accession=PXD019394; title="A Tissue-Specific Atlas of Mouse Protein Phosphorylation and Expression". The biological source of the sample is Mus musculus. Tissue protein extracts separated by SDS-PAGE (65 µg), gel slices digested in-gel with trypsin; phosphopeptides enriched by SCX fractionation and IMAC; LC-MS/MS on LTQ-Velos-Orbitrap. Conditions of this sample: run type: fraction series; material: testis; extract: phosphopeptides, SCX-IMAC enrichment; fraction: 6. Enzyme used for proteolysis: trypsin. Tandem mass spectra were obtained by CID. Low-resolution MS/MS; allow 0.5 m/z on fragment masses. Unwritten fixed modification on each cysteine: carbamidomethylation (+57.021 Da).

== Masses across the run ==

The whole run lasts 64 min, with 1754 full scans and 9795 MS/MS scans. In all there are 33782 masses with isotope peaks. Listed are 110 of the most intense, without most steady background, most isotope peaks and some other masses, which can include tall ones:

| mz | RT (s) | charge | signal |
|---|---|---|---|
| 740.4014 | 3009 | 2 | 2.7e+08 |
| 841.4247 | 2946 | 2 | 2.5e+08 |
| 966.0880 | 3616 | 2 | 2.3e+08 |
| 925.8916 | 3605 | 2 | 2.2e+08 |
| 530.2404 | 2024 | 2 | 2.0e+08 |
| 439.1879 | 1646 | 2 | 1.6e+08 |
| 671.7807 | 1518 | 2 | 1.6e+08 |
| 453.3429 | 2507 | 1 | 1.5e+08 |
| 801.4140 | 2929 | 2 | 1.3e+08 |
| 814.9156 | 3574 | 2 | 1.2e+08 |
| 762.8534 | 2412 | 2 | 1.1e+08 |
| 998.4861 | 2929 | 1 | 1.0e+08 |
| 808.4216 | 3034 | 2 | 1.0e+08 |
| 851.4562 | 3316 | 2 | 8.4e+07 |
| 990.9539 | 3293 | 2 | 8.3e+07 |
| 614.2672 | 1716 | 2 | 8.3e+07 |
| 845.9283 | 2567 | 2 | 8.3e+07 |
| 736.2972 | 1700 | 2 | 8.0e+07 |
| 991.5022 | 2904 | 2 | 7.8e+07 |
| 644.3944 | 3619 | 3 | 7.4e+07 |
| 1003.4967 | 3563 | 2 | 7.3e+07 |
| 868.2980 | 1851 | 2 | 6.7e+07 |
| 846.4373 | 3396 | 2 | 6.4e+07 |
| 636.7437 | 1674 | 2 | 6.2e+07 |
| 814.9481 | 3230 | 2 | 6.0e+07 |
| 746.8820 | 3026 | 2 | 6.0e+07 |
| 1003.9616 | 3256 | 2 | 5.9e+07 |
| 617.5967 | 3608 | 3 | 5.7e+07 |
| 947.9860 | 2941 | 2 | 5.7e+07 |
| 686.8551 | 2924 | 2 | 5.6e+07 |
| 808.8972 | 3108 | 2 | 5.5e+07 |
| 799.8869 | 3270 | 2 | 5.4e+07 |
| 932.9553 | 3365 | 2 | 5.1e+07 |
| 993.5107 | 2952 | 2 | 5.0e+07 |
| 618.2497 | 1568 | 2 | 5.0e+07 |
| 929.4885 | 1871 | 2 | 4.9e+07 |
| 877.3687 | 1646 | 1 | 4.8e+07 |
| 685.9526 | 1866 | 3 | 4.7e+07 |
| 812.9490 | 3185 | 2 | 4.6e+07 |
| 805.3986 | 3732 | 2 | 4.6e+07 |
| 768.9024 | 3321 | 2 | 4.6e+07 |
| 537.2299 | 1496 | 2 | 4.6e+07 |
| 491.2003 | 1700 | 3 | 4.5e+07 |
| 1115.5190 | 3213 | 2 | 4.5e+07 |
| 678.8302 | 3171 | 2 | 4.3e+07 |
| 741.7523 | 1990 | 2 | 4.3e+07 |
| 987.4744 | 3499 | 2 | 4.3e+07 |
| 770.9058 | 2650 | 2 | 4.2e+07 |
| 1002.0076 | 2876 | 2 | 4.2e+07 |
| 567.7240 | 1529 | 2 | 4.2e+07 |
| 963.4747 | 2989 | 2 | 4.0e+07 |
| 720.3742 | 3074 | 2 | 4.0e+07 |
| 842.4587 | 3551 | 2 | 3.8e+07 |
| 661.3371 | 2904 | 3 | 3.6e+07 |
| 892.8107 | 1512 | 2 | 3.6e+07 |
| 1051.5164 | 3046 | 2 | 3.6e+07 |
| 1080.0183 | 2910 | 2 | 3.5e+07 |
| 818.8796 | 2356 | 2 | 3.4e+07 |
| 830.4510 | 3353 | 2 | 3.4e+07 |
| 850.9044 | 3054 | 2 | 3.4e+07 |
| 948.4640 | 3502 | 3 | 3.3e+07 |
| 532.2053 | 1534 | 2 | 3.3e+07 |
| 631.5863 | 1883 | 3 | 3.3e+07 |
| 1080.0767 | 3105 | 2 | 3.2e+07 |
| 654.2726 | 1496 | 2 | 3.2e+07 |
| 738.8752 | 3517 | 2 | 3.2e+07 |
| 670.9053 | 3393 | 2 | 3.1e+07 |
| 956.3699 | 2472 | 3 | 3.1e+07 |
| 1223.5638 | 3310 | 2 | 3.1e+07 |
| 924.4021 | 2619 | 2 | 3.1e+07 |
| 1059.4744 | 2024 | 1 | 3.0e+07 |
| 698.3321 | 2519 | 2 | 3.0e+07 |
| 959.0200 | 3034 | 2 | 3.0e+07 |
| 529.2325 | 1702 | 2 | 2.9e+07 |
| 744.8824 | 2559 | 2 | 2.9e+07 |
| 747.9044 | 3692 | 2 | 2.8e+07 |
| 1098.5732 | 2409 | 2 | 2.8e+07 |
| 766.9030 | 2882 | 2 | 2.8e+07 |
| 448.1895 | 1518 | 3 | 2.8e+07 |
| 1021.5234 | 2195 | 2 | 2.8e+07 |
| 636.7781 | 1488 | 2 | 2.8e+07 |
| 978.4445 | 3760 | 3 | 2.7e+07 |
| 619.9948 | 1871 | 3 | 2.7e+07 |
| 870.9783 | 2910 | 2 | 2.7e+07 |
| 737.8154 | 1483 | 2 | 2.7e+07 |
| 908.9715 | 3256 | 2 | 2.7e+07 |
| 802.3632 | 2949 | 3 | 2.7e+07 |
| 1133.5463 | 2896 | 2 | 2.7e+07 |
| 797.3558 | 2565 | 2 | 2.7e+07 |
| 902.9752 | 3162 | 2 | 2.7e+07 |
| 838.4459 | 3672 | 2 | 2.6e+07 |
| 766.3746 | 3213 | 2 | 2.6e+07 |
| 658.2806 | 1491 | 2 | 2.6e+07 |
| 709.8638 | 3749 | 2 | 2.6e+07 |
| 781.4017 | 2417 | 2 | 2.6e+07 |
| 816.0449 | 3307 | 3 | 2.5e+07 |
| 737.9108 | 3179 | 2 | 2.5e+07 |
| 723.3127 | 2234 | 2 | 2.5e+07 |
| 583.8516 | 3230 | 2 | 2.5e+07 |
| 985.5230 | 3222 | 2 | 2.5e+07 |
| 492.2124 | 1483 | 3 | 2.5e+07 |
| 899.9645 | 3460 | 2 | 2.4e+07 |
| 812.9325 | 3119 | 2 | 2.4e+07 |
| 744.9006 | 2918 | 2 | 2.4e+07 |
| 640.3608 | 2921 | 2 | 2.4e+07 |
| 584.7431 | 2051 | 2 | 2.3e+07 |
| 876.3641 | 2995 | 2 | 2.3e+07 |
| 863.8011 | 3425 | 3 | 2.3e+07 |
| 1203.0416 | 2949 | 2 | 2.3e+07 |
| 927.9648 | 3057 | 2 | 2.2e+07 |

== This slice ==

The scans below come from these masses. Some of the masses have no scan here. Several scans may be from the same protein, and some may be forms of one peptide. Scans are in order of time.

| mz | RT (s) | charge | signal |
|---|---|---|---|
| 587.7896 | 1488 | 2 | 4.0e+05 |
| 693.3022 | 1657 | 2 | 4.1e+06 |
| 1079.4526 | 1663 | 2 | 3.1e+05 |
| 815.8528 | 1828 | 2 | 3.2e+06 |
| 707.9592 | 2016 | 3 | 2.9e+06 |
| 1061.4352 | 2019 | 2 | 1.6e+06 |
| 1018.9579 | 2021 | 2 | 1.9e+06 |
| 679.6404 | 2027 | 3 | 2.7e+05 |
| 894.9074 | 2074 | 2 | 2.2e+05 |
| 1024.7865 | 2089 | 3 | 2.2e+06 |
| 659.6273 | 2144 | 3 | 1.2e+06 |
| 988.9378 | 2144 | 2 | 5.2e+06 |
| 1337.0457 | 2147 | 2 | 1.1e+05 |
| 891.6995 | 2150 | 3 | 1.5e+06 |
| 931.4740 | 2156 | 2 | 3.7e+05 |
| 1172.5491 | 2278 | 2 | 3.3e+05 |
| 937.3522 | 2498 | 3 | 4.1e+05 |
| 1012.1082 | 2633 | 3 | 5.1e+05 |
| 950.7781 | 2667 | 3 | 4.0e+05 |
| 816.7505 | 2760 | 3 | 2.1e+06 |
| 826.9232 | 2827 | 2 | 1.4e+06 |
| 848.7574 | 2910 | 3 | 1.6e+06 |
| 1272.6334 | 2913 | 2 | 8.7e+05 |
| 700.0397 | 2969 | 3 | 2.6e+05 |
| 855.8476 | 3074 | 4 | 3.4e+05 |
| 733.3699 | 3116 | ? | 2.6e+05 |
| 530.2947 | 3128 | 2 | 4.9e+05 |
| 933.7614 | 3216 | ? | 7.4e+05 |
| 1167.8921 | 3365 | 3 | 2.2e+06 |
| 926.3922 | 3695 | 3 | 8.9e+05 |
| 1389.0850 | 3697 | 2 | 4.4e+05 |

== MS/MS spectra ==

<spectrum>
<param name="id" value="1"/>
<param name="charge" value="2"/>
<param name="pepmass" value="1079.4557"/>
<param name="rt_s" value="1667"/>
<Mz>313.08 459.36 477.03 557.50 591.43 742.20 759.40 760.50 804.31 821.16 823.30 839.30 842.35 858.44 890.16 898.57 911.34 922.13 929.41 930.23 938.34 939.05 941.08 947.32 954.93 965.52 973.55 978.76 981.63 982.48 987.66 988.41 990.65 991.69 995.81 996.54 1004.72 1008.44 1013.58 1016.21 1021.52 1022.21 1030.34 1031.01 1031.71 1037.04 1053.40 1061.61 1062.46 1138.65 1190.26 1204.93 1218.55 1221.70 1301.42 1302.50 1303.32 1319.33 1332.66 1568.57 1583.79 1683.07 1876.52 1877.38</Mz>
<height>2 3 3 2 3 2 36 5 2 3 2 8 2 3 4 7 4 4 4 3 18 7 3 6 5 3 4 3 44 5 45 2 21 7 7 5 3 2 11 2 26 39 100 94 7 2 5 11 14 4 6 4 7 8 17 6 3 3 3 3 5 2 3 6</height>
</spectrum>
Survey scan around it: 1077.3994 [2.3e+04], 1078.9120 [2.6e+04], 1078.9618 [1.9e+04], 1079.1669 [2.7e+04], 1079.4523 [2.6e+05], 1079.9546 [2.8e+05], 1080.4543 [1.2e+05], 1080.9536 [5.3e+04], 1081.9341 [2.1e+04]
Fragment assignments: 591.43 -> y(5); 759.40 -> y(7) +PA; 1053.40 -> y(9) +LT(ph); 1218.55 -> b(11); 459.36 -> y(4)-H2O; 742.20 -> y(7)-NH3; 842.35 -> y(8)-H3PO4; 1221.70 -> y(11)-H2O; 898.57 -> y(17)-H3PO4++; 938.34 -> y(17)-H2O++; 1301.42 -> b(12)-H3PO4; 1583.79 -> b(15)-H3PO4; 1030.34 -> precursor-H3PO4++; 760.50 -> y(7) isotope; 1302.50 -> b(12)-H3PO4 isotope
Rank 1: S(ph)PPREGSQGELT(ph)PANSQSR
Estimated confidence: very weak
Not ruled out: S(ph)PPREGSQGELTPANSQS(ph)R (very weak); S(ph)PPREGSQGELTPANS(ph)QSR (very weak); SPPREGS(ph)QGELT(ph)PANSQSR (very weak)
Protein: COP9 signalosome complex subunit 1 (Gps1, G3UXW9)

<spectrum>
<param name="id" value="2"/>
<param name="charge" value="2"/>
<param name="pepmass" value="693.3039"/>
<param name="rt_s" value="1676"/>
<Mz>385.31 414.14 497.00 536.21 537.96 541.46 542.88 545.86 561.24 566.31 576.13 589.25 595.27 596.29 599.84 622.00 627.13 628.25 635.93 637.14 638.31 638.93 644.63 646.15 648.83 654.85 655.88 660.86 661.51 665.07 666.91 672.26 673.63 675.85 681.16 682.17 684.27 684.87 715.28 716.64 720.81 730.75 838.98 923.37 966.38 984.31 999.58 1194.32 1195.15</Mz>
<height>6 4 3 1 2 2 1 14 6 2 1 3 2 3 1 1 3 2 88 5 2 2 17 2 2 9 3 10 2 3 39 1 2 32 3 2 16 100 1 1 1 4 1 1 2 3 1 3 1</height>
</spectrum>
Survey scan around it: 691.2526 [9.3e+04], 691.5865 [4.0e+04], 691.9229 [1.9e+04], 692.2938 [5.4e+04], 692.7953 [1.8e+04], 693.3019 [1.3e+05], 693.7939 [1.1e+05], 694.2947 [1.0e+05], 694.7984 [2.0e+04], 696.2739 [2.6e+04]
Fragment assignments: none
Rank 1: none found

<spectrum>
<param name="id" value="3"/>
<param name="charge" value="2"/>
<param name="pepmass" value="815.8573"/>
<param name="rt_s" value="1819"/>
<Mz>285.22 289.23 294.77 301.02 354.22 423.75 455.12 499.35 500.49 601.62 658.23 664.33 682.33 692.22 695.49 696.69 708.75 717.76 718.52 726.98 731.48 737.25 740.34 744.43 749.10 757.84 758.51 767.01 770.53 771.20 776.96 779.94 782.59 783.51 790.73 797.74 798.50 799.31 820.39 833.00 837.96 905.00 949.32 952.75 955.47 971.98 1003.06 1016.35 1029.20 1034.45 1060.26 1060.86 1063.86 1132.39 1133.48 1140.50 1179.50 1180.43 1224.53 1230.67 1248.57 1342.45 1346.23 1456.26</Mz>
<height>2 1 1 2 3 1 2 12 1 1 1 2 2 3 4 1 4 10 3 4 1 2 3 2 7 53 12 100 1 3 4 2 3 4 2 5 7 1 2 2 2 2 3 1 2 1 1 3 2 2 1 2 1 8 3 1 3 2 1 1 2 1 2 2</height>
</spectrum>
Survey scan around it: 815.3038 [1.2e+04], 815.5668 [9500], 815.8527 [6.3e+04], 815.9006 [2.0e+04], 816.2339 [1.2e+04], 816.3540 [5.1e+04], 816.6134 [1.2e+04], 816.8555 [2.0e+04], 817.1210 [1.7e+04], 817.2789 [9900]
Fragment assignments: 499.35 -> y(4); 695.49 -> y(6) +PV; 949.32 -> y(8) +SS(ph); 1179.50 -> y(10) +TE; 682.33 -> b(5); 1132.39 -> b(9); 1248.57 -> y(11)-H3PO4; 354.22 -> b(3)-H3PO4; 455.12 -> b(4)-H3PO4; 1016.35 -> b(8)-NH3; 1034.45 -> b(9)-H3PO4; 767.01 -> precursor-H3PO4++; 500.49 -> y(4) isotope; 1133.48 -> b(9) isotope; 1180.43 -> y(10) isotope
Rank 1: RQS(ph)TESS(ph)PVPLNR
Estimated confidence: weak
Not ruled out: RQS(ph)TES(ph)SPVPLNR (weak)
Protein: Bromodomain adjacent to zinc finger domain protein 1A (Baz1a, O88379)

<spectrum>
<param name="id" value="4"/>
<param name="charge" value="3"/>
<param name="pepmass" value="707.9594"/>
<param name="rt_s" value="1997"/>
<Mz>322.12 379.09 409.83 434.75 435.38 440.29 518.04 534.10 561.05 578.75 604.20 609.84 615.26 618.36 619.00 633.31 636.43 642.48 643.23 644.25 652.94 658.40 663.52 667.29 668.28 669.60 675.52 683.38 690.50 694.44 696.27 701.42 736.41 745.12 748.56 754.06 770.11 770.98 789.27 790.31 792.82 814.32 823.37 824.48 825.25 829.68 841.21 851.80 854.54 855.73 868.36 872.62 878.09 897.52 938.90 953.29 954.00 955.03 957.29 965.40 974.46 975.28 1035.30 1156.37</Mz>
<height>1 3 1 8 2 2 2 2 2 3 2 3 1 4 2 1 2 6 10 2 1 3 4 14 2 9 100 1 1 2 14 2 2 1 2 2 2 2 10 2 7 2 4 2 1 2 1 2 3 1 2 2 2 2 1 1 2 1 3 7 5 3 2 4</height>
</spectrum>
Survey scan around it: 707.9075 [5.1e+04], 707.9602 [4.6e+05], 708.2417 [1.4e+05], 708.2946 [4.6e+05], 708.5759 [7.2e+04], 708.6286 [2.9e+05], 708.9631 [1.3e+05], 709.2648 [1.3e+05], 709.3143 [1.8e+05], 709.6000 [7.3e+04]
Fragment assignments: 379.09 -> y(3) +GFR; 604.20 -> y(5) +PQ; 789.27 -> b(7); 872.62 -> b(15)++; 974.46 -> b(17)++ +GF; 609.84 -> y(10)-H2O++; 618.36 -> y(11)-H3PO4++; 578.75 -> b(11)-H3PO4++; 823.37 -> b(15)-H3PO4++; 851.80 -> b(16)-H3PO4++; 965.40 -> b(17)-H2O++; 434.75 -> y(7)++ or b(8)-H2O++; 667.29 -> y(11)++ or b(12)-H2O++; 675.52 -> precursor-H3PO4+++; 790.31 -> b(7) isotope
Rank 1: SEIRESSPSNS(ph)PS(ph)PQGFR
Estimated confidence: strong
Not ruled out: SEIRESSPS(ph)NSPS(ph)PQGFR (very weak)
Protein: Rab11 family-interacting protein 1 (Rab11fip1, Q9D620)

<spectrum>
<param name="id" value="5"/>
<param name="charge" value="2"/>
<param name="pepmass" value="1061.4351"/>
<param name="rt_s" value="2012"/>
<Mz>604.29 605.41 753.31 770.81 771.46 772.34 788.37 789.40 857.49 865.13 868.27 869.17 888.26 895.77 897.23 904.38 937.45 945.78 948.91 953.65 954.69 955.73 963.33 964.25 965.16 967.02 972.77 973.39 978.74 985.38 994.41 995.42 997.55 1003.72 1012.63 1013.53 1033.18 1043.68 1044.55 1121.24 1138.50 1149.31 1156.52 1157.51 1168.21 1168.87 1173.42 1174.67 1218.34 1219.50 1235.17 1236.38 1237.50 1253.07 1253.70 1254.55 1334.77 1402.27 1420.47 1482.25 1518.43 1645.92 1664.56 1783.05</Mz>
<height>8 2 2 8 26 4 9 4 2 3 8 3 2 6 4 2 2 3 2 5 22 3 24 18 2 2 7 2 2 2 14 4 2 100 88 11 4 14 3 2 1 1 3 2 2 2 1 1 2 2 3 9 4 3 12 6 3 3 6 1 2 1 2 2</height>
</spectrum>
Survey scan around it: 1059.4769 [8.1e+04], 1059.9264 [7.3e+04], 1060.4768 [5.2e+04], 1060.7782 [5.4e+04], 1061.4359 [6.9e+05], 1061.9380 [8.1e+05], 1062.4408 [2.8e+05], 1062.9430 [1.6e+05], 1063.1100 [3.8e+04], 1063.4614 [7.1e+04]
Fragment assignments: 604.29 -> y(5); 868.27 -> y(7) +PS(ph); 1236.38 -> y(10) +SNS(ph); 789.40 -> b(7); 973.39 -> b(9) +PS; 937.45 -> y(8)-H3PO4; 1138.50 -> y(10)-H3PO4; 1218.34 -> y(10)-H2O; 904.38 -> y(16)-H3PO4++; 1156.52 -> b(11)-H3PO4; 1253.70 -> b(12)-H3PO4; 771.46 -> b(7)-H2O or y(6); 1012.63 -> precursor-H3PO4++; 605.41 -> y(5) isotope; 869.17 -> y(7) isotope; 1157.51 -> b(11)-H3PO4 isotope; 1219.50 -> y(10)-H2O isotope
Rank 1: SEIRESSPSNS(ph)PS(ph)PQGFR
Estimated confidence: strong
Not ruled out: none
Protein: Rab11 family-interacting protein 1 (Rab11fip1, Q9D620)

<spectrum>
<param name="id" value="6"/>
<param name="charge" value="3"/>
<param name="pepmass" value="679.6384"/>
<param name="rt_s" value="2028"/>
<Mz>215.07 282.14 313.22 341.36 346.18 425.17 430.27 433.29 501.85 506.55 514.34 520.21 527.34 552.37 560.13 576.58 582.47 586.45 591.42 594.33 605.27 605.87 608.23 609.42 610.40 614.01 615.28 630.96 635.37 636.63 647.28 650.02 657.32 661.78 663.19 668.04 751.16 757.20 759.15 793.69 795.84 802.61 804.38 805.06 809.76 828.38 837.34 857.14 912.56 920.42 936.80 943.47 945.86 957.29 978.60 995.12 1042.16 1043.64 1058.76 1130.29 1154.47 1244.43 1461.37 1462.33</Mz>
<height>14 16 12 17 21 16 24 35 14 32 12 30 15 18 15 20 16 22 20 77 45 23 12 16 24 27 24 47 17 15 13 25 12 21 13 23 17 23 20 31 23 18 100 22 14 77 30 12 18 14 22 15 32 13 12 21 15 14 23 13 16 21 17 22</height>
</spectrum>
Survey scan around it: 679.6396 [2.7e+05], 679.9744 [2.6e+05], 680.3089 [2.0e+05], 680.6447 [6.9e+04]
Fragment assignments: 346.18 -> y(3) +AQK; 433.29 -> y(4) +S; 520.21 -> y(5) +S; 591.42 -> y(6) +A; 751.16 -> y(7) +C; 605.27 -> y(11)++; 804.38 -> y(15)++; 215.07 -> b(2) +IT; 430.27 -> b(4) +SQ; 527.34 -> b(5) +P; 828.38 -> b(8) +DSV; 943.47 -> b(9) +D; 586.45 -> b(11)++ +VE; 945.86 -> b(18)++; 793.69 -> b(15)-H2O++; 837.34 -> b(16)-H2O++
Rank 1: ITSQPDSVDVEDCASSAQK
Estimated confidence: very strong
Not ruled out: none
Protein: Centrosomal protein of 72 kDa (Cep72, Q9D3R3)

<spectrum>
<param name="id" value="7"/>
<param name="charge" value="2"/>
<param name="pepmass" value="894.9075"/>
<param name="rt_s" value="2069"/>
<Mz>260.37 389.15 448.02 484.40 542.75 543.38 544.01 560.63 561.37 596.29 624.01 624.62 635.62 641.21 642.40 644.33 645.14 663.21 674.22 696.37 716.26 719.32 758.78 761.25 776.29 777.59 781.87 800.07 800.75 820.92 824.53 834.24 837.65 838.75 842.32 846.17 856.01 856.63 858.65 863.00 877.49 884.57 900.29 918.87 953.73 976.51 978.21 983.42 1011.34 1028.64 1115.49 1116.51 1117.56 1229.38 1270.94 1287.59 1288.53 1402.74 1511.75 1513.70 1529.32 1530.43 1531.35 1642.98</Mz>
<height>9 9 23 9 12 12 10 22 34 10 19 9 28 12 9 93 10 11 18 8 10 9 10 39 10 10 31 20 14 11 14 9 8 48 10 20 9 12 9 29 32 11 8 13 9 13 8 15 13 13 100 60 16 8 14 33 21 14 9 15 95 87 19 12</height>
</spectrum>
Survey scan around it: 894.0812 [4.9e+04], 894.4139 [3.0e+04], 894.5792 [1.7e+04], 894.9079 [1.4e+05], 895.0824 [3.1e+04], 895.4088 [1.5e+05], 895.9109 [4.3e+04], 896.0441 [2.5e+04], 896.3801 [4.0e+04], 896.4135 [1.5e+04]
Fragment assignments: 900.29 -> y(9); 1028.64 -> y(10) +K; 1115.49 -> y(11) +S; 1287.59 -> y(13) +GD; 644.33 -> y(13)++; 837.65 -> y(16)++ +LCN; 761.25 -> b(7); 1229.38 -> b(11); 674.22 -> b(6) or y(7); 1116.51 -> y(11) isotope; 1288.53 -> y(13) isotope
Rank 1: (carb)-ALCNGDSKPENAGGDLK
Estimated confidence: strong
Not ruled out: none
Protein: GMP synthase [glutamine-hydrolyzing] (Gmps, Q3THK7)

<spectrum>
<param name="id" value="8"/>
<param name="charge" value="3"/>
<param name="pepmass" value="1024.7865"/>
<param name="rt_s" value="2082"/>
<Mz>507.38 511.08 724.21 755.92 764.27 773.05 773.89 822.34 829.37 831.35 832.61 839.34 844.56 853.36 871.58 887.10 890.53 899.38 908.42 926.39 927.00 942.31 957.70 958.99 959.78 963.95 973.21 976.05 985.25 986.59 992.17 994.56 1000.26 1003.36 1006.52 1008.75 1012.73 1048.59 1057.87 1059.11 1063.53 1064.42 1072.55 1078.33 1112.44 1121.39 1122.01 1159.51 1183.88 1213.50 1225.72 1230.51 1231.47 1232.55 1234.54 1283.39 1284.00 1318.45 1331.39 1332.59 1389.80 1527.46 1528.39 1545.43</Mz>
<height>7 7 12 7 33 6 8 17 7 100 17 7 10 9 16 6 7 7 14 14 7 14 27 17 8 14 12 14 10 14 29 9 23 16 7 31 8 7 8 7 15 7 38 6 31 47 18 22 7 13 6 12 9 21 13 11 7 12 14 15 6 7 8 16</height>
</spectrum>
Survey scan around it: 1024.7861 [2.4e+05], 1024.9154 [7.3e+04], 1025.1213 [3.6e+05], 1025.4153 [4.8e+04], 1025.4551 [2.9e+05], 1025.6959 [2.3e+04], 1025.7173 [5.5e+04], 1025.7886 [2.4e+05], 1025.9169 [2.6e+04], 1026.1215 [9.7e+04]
Fragment assignments: 831.35 -> y(8); 1159.51 -> y(11) +EAQ; 1230.51 -> y(12) +A; 1331.39 -> y(13) +T; 764.27 -> y(15)++ +PV; 1000.26 -> y(20)++; 1183.88 -> y(23)++ +HTE; 1232.55 -> y(24)++ +P; 1545.43 -> b(15); 871.58 -> b(17)++ +PV; 957.70 -> b(19)++ +TA; 1121.39 -> b(22)++ +EAQ; 1283.39 -> b(25)++ +PNI; 942.31 -> y(9)-NH3; 511.08 -> b(6)-H3PO4; 1528.39 -> b(15)-NH3; 724.21 -> b(15)-H3PO4++; 908.42 -> b(19)-H3PO4++; 973.21 -> b(20)-H3PO4++; 1008.75 -> b(21)-H3PO4++; 1072.55 -> b(22)-H3PO4++; 1234.54 -> b(25)-H3PO4++; 926.39 -> y(27)+++ or b(9)-H2O; 1112.44 -> b(22)-H2O++ or b(11)-H2O; 1213.50 -> y(12)-NH3 or b(12)-H2O; 992.17 -> precursor-H3PO4+++
Rank 1: AGS(ph)PESPHTEGTGQEPVTAEAQPNISSEGK
Estimated confidence: weak
Not ruled out: AGSPES(ph)PHTEGTGQEPVTAEAQPNISSEGK (very weak)
Protein: Rab11 family-interacting protein 1 (Rab11fip1, E9Q8L9)

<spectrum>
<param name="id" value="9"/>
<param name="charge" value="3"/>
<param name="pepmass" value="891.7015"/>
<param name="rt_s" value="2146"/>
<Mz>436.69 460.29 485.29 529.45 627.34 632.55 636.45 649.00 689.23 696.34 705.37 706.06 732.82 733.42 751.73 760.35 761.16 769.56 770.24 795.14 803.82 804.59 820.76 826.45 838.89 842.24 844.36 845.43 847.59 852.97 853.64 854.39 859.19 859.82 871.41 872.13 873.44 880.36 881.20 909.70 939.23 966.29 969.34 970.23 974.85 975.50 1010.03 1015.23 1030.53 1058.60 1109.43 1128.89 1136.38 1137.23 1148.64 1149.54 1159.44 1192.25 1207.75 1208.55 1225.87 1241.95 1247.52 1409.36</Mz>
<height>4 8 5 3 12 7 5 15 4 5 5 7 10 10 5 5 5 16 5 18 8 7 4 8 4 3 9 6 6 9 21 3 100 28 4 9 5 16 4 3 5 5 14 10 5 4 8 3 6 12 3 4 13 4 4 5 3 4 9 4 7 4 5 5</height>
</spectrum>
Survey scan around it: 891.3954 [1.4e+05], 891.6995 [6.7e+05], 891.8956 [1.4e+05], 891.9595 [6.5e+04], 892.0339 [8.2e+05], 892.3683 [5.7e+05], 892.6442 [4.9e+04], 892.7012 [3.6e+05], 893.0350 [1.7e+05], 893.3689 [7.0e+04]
Fragment assignments: 460.29 -> y(4); 627.34 -> y(5) +S(ph); 872.13 -> y(8) +GGM; 969.34 -> y(9) +P; 1136.38 -> y(10) +S(ph); 1207.75 -> y(24)++; 649.00 -> b(14)++; 705.37 -> b(15)++ +I; 769.56 -> b(16)++ +Q; 852.97 -> b(17)++ +S(ph); 871.41 -> y(9)-H3PO4; 733.42 -> y(14)-H3PO4++; 803.82 -> b(17)-H3PO4++; 909.70 -> b(20)-H3PO4++; 974.85 -> b(21)-H3PO4++; 1058.60 -> b(22)-H3PO4++; 859.19 -> precursor-H3PO4+++; 970.23 -> y(9) isotope; 1137.23 -> y(10) isotope
Rank 1: MQSAGHVPSASGDAIQS(ph)PGGMS(ph)PTSR
Estimated confidence: strong
Not ruled out: none
Protein: SUMO-interacting motif-containing protein 1 (Simc1, E9Q6E9)

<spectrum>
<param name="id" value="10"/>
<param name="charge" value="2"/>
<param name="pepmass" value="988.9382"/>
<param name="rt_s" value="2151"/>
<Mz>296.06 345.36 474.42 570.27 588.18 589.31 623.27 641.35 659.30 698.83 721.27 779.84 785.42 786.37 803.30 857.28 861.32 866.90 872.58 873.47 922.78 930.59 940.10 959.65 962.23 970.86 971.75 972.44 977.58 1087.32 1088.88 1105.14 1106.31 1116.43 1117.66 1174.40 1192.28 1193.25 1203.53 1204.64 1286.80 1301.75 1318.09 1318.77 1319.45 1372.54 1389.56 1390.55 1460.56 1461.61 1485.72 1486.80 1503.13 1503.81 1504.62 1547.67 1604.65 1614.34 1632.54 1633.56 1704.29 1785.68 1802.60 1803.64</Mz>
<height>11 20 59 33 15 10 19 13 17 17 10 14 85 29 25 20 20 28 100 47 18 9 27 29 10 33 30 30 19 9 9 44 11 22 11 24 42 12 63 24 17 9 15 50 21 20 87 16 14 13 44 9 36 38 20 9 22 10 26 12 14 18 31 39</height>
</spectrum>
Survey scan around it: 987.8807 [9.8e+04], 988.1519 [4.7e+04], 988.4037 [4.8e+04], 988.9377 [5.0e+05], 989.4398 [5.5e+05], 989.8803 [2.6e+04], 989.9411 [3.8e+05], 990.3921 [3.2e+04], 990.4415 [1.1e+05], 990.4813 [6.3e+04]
Fragment assignments: 474.42 -> y(4); 785.42 -> y(7) +PTI; 872.58 -> y(8) +S; 1116.43 -> y(10) +ED; 1203.53 -> y(11) +S; 1318.77 -> y(12) +D; 1389.56 -> y(13) +A; 1460.56 -> y(14) +A; 1547.67 -> y(15) +S; 1604.65 -> y(16) +G; 866.90 -> y(17)++ +Q; 588.18 -> b(6); 659.30 -> b(7) +A; 861.32 -> b(9) +DS; 1105.14 -> b(11) +ED; 1192.28 -> b(12) +S; 1632.54 -> b(16); 1802.60 -> b(18) +AV; 641.35 -> b(7)-H2O; 1087.32 -> b(11)-H2O; 1174.40 -> b(12)-H2O; 1785.68 -> b(18)-NH3; 570.27 -> b(6)-H2O or y(5)-NH3; 1372.54 -> b(14)-H2O or y(13)-NH3; 786.37 -> y(7) isotope; 873.47 -> y(8) isotope; 1106.31 -> b(11) isotope; 1193.25 -> b(12) isotope; 1204.64 -> y(11) isotope; 1461.61 -> y(14) isotope; 1633.56 -> b(16) isotope; 1803.64 -> b(18) isotope
Rank 1: DEQGSAADSEDSPTIEAVR
Estimated confidence: very strong
Not ruled out: none
Protein: Delta-aminolevulinic acid dehydratase (Alad, P10518)

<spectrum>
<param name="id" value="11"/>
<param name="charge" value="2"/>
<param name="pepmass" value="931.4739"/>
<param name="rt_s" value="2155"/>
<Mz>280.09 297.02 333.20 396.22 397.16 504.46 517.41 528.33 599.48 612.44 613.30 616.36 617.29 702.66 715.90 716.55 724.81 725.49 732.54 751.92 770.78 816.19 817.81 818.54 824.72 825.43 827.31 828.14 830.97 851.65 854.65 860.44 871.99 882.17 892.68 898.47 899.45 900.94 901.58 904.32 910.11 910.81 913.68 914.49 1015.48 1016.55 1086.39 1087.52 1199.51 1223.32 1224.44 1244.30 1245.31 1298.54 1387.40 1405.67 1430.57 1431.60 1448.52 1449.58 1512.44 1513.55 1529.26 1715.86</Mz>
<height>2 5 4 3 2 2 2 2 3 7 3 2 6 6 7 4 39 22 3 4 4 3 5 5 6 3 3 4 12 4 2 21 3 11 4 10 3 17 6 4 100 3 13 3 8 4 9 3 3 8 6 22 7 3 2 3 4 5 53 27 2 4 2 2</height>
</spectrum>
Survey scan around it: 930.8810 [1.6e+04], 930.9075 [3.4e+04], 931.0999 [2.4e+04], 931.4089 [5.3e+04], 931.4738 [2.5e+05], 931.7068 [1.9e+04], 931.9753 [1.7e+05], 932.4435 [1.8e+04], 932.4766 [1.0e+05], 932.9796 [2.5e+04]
Fragment assignments: 333.20 -> y(3) +VSK; 616.36 -> y(6) +PAD; 827.31 -> y(9) +GPG; 1015.48 -> y(11) +TS; 1086.39 -> y(12) +A; 1223.32 -> y(13) +H; 1448.52 -> y(15) +PQ; 724.81 -> y(15)++; 860.44 -> y(18)++ +ATV; 1715.86 -> b(18); 1430.57 -> y(15)-H2O; 1431.60 -> y(15)-NH3; 297.02 -> b(3)-H2O; 396.22 -> b(4)-H2O; 1512.44 -> b(16)-NH3; 1016.55 -> y(11) isotope; 1087.52 -> y(12) isotope; 1224.44 -> y(13) isotope; 1449.58 -> y(15) isotope
Rank 1: (carb)-VATVPQHATSGPGPADVSK
Estimated confidence: strong
Not ruled out: none
Protein: Filamin-A (Flna, Q8BTM8)

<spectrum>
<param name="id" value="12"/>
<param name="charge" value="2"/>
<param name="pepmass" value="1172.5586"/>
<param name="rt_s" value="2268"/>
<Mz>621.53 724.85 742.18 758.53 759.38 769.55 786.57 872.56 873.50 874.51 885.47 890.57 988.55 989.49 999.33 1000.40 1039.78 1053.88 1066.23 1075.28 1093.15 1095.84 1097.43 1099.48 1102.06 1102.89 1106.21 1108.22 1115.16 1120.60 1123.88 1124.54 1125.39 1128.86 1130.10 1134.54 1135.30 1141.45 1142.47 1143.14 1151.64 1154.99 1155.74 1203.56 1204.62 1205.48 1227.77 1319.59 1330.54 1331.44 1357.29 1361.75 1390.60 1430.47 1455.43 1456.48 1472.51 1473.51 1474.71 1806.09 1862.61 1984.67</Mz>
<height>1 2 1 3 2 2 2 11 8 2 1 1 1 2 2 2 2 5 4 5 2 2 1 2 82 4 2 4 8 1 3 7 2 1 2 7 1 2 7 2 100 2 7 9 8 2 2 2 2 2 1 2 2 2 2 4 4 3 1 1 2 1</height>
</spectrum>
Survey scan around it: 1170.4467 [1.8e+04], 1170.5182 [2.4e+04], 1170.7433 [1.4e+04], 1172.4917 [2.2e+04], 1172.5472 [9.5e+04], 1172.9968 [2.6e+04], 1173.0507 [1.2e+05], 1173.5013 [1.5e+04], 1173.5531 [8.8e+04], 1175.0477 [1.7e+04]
Fragment assignments: none
Rank 1: no confident match

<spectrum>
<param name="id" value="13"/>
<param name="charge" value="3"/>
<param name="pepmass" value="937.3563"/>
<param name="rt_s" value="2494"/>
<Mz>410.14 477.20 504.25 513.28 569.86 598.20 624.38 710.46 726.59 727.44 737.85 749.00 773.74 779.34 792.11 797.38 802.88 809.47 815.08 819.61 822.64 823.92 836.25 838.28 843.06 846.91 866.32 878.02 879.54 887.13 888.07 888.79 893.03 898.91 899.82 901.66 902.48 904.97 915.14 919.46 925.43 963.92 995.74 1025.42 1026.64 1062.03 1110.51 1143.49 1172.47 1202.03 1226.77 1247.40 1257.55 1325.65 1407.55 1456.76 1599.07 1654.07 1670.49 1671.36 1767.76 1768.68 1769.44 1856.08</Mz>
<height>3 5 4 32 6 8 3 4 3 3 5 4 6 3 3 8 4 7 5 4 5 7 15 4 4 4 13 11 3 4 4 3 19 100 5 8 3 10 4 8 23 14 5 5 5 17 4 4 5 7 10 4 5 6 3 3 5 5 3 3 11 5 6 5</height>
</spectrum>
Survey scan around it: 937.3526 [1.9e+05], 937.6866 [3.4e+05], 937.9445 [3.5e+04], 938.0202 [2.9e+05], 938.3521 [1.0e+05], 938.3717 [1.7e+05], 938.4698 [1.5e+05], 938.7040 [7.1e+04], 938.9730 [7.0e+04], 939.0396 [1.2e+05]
Fragment assignments: 710.46 -> y(5); 797.38 -> y(6) +S; 1025.42 -> y(8) +PM; 513.28 -> y(8)++; 569.86 -> y(9)++ +L; 598.20 -> y(10)++ +G; 792.11 -> y(13)++ +EEE; 1062.03 -> y(17)++; 1143.49 -> y(18)++ +Y; 1226.77 -> y(19)++ +S(ph); 779.34 -> y(6)-H2O; 893.03 -> b(16)-H3PO4++; 904.97 -> precursor-H3PO4+++
Rank 1: QASAS(ph)YDS(ph)EEEEEGLPMSYDEKR
Estimated confidence: very weak
Not ruled out: QAS(ph)ASYDS(ph)EEEEEGLPMSYDEKR (very weak); QASAS(ph)Y(ph)DSEEEEEGLPMSYDEKR (very weak); QAS(ph)AS(ph)YDSEEEEEGLPMSYDEKR (very weak)
Protein: Bromodomain-containing protein 3 (Brd3, Q8K2F0)

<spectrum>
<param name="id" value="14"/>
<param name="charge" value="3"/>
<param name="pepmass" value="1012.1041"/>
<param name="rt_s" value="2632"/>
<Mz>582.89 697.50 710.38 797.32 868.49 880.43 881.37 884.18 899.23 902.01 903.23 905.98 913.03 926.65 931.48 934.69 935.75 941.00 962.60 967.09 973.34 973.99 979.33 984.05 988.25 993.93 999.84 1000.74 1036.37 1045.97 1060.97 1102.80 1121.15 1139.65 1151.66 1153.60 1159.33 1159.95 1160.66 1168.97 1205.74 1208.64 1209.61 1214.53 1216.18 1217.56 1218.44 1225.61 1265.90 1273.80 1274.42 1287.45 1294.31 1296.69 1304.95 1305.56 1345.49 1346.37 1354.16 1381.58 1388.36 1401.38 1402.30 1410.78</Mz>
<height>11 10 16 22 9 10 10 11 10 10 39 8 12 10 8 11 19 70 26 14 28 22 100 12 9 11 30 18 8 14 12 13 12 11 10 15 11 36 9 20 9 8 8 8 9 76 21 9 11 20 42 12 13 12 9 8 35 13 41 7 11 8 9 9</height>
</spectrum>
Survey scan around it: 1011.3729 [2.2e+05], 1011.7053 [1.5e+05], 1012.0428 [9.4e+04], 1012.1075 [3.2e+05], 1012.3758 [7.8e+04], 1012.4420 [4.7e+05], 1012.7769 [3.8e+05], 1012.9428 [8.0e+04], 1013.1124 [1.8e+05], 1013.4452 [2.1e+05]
Fragment assignments: 899.23 -> y(7); 1159.95 -> y(20)++; 1217.56 -> y(21)++ +D; 1274.42 -> y(22)++ +I; 1354.16 -> y(23)++ +C; 903.23 -> y(23)+++; 1410.78 -> y(24)++ +I; 941.00 -> y(24)+++; 973.99 -> y(25)+++ +V; 1388.36 -> b(24)++; 881.37 -> y(7)-H2O; 1305.56 -> y(23)-H3PO4++; 979.33 -> precursor-H3PO4+++
Rank 1: DVICIDNDSASEELTEKDTQES(ph)QSLK
Estimated confidence: weak
Not ruled out: DVICIDNDS(ph)ASEELTEKDTQESQSLK (very weak); DVICIDNDSASEELTEKDTQESQS(ph)LK (very weak); DVICIDNDSAS(ph)EELTEKDTQESQSLK (very weak)
Protein: RecQ-like DNA helicase BLM (Blm, O88700)

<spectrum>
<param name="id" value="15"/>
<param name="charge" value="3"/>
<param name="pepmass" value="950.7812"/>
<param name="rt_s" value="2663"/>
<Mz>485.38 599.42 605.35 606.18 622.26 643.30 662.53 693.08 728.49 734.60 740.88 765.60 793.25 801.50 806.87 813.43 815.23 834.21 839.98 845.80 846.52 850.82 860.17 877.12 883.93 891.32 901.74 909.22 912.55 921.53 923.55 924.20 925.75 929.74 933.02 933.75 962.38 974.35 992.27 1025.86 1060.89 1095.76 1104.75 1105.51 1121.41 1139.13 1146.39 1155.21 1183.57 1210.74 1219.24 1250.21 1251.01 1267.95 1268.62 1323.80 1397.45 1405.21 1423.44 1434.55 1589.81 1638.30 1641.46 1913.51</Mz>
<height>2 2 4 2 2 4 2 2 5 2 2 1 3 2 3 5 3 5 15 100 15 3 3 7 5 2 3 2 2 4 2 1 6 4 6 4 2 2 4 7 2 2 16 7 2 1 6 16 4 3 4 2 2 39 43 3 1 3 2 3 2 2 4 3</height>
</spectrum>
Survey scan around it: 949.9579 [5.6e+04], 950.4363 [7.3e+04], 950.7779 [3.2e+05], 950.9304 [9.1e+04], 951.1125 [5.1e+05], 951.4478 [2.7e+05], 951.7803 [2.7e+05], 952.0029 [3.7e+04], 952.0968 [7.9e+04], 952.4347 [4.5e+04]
Fragment assignments: 485.38 -> y(4); 1323.80 -> y(11); 662.53 -> y(11)++; 877.12 -> y(16)++; 933.75 -> y(17)++ +I; 1104.75 -> y(21)++; 1155.21 -> y(22)++ +T; 1267.95 -> y(24)++ +PE; 845.80 -> y(24)+++; 643.30 -> b(6); 1210.74 -> y(23)-H2O++; 1219.24 -> y(24)-H3PO4++
Rank 1: DSLPETPTSGIGGSLDNPPS(ph)PEHPLQK
Estimated confidence: strong
Not ruled out: none
Protein: Uncharacterized protein (Exoc3l2, Q9D431)

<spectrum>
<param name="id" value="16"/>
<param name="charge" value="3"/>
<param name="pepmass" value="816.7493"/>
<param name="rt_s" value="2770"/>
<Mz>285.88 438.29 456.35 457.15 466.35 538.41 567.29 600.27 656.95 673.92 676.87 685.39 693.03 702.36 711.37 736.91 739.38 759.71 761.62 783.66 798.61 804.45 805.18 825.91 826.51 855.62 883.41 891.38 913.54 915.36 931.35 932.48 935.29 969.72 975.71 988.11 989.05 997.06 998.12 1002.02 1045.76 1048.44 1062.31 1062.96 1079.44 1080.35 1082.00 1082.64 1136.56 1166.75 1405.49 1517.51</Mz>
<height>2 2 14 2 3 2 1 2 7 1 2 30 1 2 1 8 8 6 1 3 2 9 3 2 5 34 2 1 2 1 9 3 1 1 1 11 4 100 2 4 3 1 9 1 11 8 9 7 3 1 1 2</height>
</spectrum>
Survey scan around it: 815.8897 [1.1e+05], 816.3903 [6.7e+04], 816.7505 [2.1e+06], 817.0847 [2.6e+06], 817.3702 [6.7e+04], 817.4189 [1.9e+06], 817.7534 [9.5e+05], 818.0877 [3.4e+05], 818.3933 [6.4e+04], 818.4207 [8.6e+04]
Fragment assignments: 931.35 -> y(10); 466.35 -> y(10)++; 656.95 -> y(14)++; 685.39 -> y(15)++ +G; 783.66 -> y(17)++ +PV; 855.62 -> y(19)++ +SG; 997.06 -> y(22)++ +P(ox)GL; 1082.00 -> y(24)++ +GL; 456.35 -> b(5); 739.38 -> b(8) +P(ox)GL; 826.51 -> b(9) +S; 1079.44 -> b(12) +GPV; 1136.56 -> b(13) +G; 702.36 -> b(16)++ +PP(ox)G; 759.71 -> b(17)++ +N; 913.54 -> y(10)-H2O; 988.11 -> y(22)-H2O++; 438.29 -> b(5)-H2O; 932.48 -> y(10) isotope; 1080.35 -> b(12) isotope
Rank 1: GEVGLP(ox)GLSGPVGPP(ox)GNP(ox)GTNGLTGAK
Estimated confidence: very weak
Not ruled out: GEVGLP(ox)GLSGPVGP(ox)PGNP(ox)GTNGLTGAK (very weak)
Protein: Collagen alpha-2(I) chain (Col1a2, Q01149), if the peptide is right

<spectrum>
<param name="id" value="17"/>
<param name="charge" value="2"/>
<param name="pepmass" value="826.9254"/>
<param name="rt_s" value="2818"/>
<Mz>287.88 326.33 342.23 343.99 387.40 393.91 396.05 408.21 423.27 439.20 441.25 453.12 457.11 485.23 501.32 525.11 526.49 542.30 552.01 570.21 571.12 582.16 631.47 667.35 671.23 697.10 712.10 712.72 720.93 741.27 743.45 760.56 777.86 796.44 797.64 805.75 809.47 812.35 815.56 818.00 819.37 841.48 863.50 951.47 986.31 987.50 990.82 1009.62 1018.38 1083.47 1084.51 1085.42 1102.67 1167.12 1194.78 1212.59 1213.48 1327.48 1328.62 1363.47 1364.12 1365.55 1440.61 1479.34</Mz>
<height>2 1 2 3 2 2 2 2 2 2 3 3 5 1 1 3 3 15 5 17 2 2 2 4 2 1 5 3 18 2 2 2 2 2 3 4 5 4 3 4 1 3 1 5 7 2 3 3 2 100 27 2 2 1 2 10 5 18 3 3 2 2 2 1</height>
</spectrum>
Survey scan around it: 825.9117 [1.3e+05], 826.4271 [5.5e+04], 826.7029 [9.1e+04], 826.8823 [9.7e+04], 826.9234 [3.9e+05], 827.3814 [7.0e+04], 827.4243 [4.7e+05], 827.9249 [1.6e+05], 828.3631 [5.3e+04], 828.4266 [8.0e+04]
Fragment assignments: 986.31 -> y(8); 1083.47 -> y(9) +P; 1212.59 -> y(10) +E; 1327.48 -> y(11) +D; 1440.61 -> y(12) +L; 720.93 -> y(12)++; 441.25 -> b(4); 570.21 -> b(5) +E; 667.35 -> b(6) +P; 1365.55 -> b(12); 423.27 -> b(4)-H2O; 542.30 -> a(5) or y(9)++; 818.00 -> precursor-H2O++; 571.12 -> b(5) isotope; 987.50 -> y(8) isotope; 1084.51 -> y(9) isotope; 1213.48 -> y(10) isotope; 1328.62 -> y(11) isotope
Rank 1: VLLDEPPEEEDVLR
Estimated confidence: very strong
Not ruled out: none
Protein: Testis development-related protein (Tdrp, Q8C5P7)

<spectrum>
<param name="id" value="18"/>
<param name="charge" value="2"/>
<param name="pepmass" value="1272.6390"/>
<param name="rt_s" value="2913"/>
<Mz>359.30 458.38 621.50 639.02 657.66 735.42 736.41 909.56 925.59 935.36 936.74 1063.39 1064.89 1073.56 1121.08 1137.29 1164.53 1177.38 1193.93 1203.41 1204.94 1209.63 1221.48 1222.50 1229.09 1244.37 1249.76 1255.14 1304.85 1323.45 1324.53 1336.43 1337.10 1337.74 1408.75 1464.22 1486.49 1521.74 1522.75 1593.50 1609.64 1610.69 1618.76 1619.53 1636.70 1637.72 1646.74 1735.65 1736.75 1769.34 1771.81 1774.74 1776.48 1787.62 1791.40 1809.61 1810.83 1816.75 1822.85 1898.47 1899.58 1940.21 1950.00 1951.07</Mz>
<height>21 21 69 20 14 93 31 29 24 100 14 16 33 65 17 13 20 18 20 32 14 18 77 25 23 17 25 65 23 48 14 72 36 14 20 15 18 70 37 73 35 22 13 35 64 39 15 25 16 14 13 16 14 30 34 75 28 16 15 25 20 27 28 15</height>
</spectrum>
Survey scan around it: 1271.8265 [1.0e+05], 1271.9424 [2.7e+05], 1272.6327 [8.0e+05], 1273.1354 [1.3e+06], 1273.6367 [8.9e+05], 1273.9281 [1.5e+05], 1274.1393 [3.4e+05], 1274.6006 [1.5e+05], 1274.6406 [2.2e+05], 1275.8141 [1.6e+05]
Fragment assignments: 359.30 -> y(3) +PSR; 458.38 -> y(4) +V; 621.50 -> y(5) +Y; 735.42 -> y(6) +N; 935.36 -> y(8) +TV; 1063.39 -> y(9) +Q; 1164.53 -> y(10) +T; 1221.48 -> y(11) +G; 1336.43 -> y(12) +D; 1521.74 -> y(14) +NA; 1636.70 -> y(15) +D; 1735.65 -> y(16) +V; 1950.00 -> y(18) +DV; 1073.56 -> y(20)++ +PV; 1244.37 -> y(23)++ +LVE; 1137.29 -> b(11); 1323.45 -> b(13) +AD; 1609.64 -> b(16) +GTQ; 1809.61 -> b(18) +TV; 1618.76 -> y(15)-H2O; 1816.75 -> y(17)-H2O; 736.41 -> y(6) isotope; 1222.50 -> y(11) isotope; 1324.53 -> b(13) isotope; 1522.75 -> y(14) isotope; 1610.69 -> b(16) isotope; 1637.72 -> y(15) isotope; 1736.75 -> y(16) isotope; 1951.07 -> y(18) isotope
Rank 1: GLVEPVDVVDNADGTQTVNYVPSR
Estimated confidence: very strong
Not ruled out: none
Protein: Filamin-A (Flna, Q8BTM8)

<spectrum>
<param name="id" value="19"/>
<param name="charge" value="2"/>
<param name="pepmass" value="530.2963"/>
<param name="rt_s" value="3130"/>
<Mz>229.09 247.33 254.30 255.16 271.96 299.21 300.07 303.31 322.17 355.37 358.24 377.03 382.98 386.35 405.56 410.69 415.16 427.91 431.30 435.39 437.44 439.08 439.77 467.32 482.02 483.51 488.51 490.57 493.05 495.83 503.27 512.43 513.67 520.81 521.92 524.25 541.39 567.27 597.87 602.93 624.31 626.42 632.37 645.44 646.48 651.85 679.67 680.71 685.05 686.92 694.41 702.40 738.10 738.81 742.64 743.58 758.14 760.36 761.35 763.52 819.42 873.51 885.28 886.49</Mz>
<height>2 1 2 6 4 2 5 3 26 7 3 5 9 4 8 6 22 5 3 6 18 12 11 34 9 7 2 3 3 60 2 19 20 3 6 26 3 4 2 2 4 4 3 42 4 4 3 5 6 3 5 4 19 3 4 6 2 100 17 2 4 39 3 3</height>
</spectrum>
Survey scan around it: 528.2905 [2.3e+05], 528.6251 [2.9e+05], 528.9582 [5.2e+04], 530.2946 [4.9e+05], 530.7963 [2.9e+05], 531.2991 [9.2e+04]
Fragment assignments: 322.17 -> y(2) +FR; 435.39 -> y(3) +L; 645.44 -> y(5) +PL; 760.36 -> y(6) +D; 873.51 -> y(7) +I; 437.44 -> y(7)++; 300.07 -> b(3) +DAI; 415.16 -> b(4) +D; 512.43 -> b(5) +P; 646.48 -> y(5) isotope; 761.35 -> y(6) isotope
Rank 1: DAIDPLLFR
Estimated confidence: very strong
Not ruled out: none
Protein: Bromodomain adjacent to zinc finger domain protein 1A (Baz1a, O88379)

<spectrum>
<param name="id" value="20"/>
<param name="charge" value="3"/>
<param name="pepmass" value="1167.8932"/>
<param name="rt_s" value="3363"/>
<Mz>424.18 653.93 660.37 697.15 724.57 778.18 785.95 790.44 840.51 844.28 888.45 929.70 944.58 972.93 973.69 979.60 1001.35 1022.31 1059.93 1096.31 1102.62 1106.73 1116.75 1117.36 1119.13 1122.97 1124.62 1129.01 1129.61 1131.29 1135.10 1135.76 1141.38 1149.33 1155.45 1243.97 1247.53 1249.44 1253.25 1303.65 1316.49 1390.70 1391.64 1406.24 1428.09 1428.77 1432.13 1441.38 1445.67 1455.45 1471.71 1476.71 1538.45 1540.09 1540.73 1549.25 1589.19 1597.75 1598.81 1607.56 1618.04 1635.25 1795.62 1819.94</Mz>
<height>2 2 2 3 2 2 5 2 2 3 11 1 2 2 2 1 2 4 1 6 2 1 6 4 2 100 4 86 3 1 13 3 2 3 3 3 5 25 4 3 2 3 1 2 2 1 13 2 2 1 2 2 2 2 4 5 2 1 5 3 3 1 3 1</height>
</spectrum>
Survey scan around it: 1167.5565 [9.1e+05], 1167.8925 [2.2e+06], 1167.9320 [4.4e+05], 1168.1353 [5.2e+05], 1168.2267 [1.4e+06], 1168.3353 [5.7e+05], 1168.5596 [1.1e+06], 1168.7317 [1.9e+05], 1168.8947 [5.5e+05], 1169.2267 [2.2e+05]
Fragment assignments: 972.93 -> y(18)++; 1155.45 -> y(21)++ +S(ph)VV; 1124.62 -> y(31)+++; 1607.56 -> b(30)++; 1096.31 -> b(22)-H3PO4++; 1135.10 -> precursor-H3PO4+++
Rank 1: EVSSRPST(ph)PGLS(ph)VVSGISATSEDIPNKIEDLR at M+1
Estimated confidence: very weak
Not ruled out: EVSSRPS(ph)T(ph)PGLSVVSGISATSEDIPNKIEDLR at M+1 (very weak); EVSSRPS(ph)TPGLS(ph)VVSGISATSEDIPNKIEDLR at M+1 (very weak); EVS(ph)SRPST(ph)PGLSVVSGISATSEDIPNKIEDLR at M+1 (very weak)
Protein: GTPase-activating protein and VPS9 domain-containing protein 1 (Gapvd1, Q6PAR5), if the peptide is right

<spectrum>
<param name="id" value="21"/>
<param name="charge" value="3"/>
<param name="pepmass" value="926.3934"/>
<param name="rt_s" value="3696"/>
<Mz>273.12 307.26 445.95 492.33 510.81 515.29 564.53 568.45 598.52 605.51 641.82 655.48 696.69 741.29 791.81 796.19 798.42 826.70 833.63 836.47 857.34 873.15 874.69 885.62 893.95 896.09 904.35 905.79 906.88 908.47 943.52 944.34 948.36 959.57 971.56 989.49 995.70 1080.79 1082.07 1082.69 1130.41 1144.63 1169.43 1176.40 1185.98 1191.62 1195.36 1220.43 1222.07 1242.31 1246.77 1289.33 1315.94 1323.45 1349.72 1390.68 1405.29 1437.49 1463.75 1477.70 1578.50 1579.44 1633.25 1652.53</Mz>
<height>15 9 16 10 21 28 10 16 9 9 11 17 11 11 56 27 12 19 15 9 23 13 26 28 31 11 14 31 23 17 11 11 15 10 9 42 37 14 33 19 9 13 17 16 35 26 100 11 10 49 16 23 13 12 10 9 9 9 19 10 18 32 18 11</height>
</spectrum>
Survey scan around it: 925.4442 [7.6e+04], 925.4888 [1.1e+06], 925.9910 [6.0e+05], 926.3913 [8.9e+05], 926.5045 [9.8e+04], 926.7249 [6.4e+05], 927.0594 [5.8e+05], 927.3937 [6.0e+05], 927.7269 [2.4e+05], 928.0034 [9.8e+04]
Fragment assignments: 836.47 -> y(6); 791.81 -> y(12)++; 905.79 -> y(14)++ +DL; 1130.41 -> y(18)++; 1082.07 -> b(10); 598.52 -> b(11)++ +L; 1185.98 -> b(20)++; 1242.31 -> b(21)++ +L; 1315.94 -> b(22)++ +F; 948.36 -> y(7)-NH3; 971.56 -> y(15)++ or b(17)++; 1195.36 -> b(11) or y(19)++
Rank 1: TSEAECSAMDLPEFEDEENWLFK
Estimated confidence: strong
Not ruled out: none
Protein: Testis-specific protein TSX (Tsx, P70675)

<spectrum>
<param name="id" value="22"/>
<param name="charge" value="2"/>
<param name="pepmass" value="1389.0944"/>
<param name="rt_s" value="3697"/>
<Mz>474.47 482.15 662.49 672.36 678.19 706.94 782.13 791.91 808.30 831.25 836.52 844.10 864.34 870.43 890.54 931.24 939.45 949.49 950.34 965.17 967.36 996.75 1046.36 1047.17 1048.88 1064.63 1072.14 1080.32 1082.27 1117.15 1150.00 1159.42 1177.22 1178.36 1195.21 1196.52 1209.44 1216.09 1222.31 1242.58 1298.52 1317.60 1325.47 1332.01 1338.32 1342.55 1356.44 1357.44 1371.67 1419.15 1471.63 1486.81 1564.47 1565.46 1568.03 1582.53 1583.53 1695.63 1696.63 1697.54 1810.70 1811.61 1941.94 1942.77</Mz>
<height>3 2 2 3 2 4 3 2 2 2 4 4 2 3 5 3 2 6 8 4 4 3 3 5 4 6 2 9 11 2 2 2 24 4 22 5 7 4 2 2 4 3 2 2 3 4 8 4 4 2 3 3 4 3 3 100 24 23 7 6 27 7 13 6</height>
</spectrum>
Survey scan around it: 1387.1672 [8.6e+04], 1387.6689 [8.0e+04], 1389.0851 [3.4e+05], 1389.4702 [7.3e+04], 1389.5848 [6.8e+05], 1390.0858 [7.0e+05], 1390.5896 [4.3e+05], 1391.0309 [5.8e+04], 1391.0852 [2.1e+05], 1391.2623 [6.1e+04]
Fragment assignments: 965.17 -> y(7); 1080.32 -> y(8) +D; 1209.44 -> y(9) +E; 1356.44 -> y(10) +F; 1582.53 -> y(12) +PE; 791.91 -> y(12)++; 1695.63 -> y(13) +L; 1810.70 -> y(14) +D; 1941.94 -> y(15) +M; 678.19 -> b(6); 967.36 -> b(9) +SAM; 1082.27 -> b(10) +D; 1564.47 -> y(12)-H2O; 1177.22 -> b(11)-H2O; 808.30 -> a(8); 1195.21 -> b(11) or y(19)++; 1178.36 -> b(11)-H2O isotope; 1357.44 -> y(10) isotope; 1583.53 -> y(12) isotope; 1696.63 -> y(13) isotope; 1811.61 -> y(14) isotope; 1942.77 -> y(15) isotope
Rank 1: TSEAECSAMDLPEFEDEENWLFK
Estimated confidence: very strong
Not ruled out: none
Protein: Testis-specific protein TSX (Tsx, P70675)

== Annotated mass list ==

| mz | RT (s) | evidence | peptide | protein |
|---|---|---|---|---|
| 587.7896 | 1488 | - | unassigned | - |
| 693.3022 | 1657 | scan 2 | unassigned | - |
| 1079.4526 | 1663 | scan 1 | S(ph)PPREGSQGELT(ph)PANSQSR (site uncertain) | Gps1 |
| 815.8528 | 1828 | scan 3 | RQS(ph)TESS(ph)PVPLNR (site uncertain) | Baz1a |
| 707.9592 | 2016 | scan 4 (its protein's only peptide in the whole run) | SEIRESSPSNS(ph)PS(ph)PQGFR (site uncertain) | Rab11fip1 (rests on one peptide) |
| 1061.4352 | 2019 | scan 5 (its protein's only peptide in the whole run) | SEIRESSPSNS(ph)PS(ph)PQGFR | Rab11fip1 (rests on one peptide) |
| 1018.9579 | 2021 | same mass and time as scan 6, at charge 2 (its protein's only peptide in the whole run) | ITSQPDSVDVEDCASSAQK | Cep72 (rests on one peptide) |
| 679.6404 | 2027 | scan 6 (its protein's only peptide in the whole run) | ITSQPDSVDVEDCASSAQK | Cep72 (rests on one peptide) |
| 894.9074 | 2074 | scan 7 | (carb)-ALCNGDSKPENAGGDLK | Gmps |
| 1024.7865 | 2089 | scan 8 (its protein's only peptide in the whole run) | AGS(ph)PESPHTEGTGQEPVTAEAQPNISSEGK (site uncertain) | Rab11fip1 (rests on one peptide) |
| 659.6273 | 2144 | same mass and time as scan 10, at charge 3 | DEQGSAADSEDSPTIEAVR | Alad |
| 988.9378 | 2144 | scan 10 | DEQGSAADSEDSPTIEAVR | Alad |
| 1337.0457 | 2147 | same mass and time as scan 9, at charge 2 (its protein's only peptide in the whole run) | MQSAGHVPSASGDAIQS(ph)PGGMS(ph)PTSR | Simc1 (rests on one peptide) |
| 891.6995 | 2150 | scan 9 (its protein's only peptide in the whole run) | MQSAGHVPSASGDAIQS(ph)PGGMS(ph)PTSR | Simc1 (rests on one peptide) |
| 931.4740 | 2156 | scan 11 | (carb)-VATVPQHATSGPGPADVSK | Flna |
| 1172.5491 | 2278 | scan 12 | unassigned | - |
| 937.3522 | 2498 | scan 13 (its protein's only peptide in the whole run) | QASAS(ph)YDS(ph)EEEEEGLPMSYDEKR (site uncertain) | Brd3 (rests on one peptide) |
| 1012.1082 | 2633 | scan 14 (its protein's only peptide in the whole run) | DVICIDNDSASEELTEKDTQES(ph)QSLK (site uncertain) | Blm (rests on one peptide) |
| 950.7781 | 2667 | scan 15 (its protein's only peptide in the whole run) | DSLPETPTSGIGGSLDNPPS(ph)PEHPLQK | Exoc3l2 (rests on one peptide) |
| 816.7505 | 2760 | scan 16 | GEVGLP(ox)GLSGPVGPP(ox)GNP(ox)GTNGLTGAK (only a guess) | Col1a2, if the peptide is right |
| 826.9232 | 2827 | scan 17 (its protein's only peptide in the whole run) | VLLDEPPEEEDVLR | Tdrp (rests on one peptide) |
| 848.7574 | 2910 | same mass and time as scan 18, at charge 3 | GLVEPVDVVDNADGTQTVNYVPSR | Flna |
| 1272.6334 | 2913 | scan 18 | GLVEPVDVVDNADGTQTVNYVPSR | Flna |
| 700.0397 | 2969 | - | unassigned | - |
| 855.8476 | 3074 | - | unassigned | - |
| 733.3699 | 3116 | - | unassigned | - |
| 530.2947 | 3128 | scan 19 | DAIDPLLFR | Baz1a |
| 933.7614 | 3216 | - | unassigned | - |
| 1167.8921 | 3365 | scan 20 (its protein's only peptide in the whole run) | EVSSRPST(ph)PGLS(ph)VVSGISATSEDIPNKIEDLR at M+1 (only a guess) | Gapvd1, if the peptide is right (rests on one peptide) |
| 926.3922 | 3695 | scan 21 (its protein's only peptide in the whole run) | TSEAECSAMDLPEFEDEENWLFK | Tsx (rests on one peptide) |
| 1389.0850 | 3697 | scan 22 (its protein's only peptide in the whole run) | TSEAECSAMDLPEFEDEENWLFK | Tsx (rests on one peptide) |

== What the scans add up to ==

- Scans 3 and 19: 2 peptides of Bromodomain adjacent to zinc finger domain protein 1A (Baz1a, O88379). These scans cover residues 183-191 and 1410-1422 of its 1555 residues.
- Scans 11 and 18: 2 peptides of Filamin-A (Flna, Q8BTM8). These scans cover residues 1492-1515 and 2541-2559 of its 2647 residues.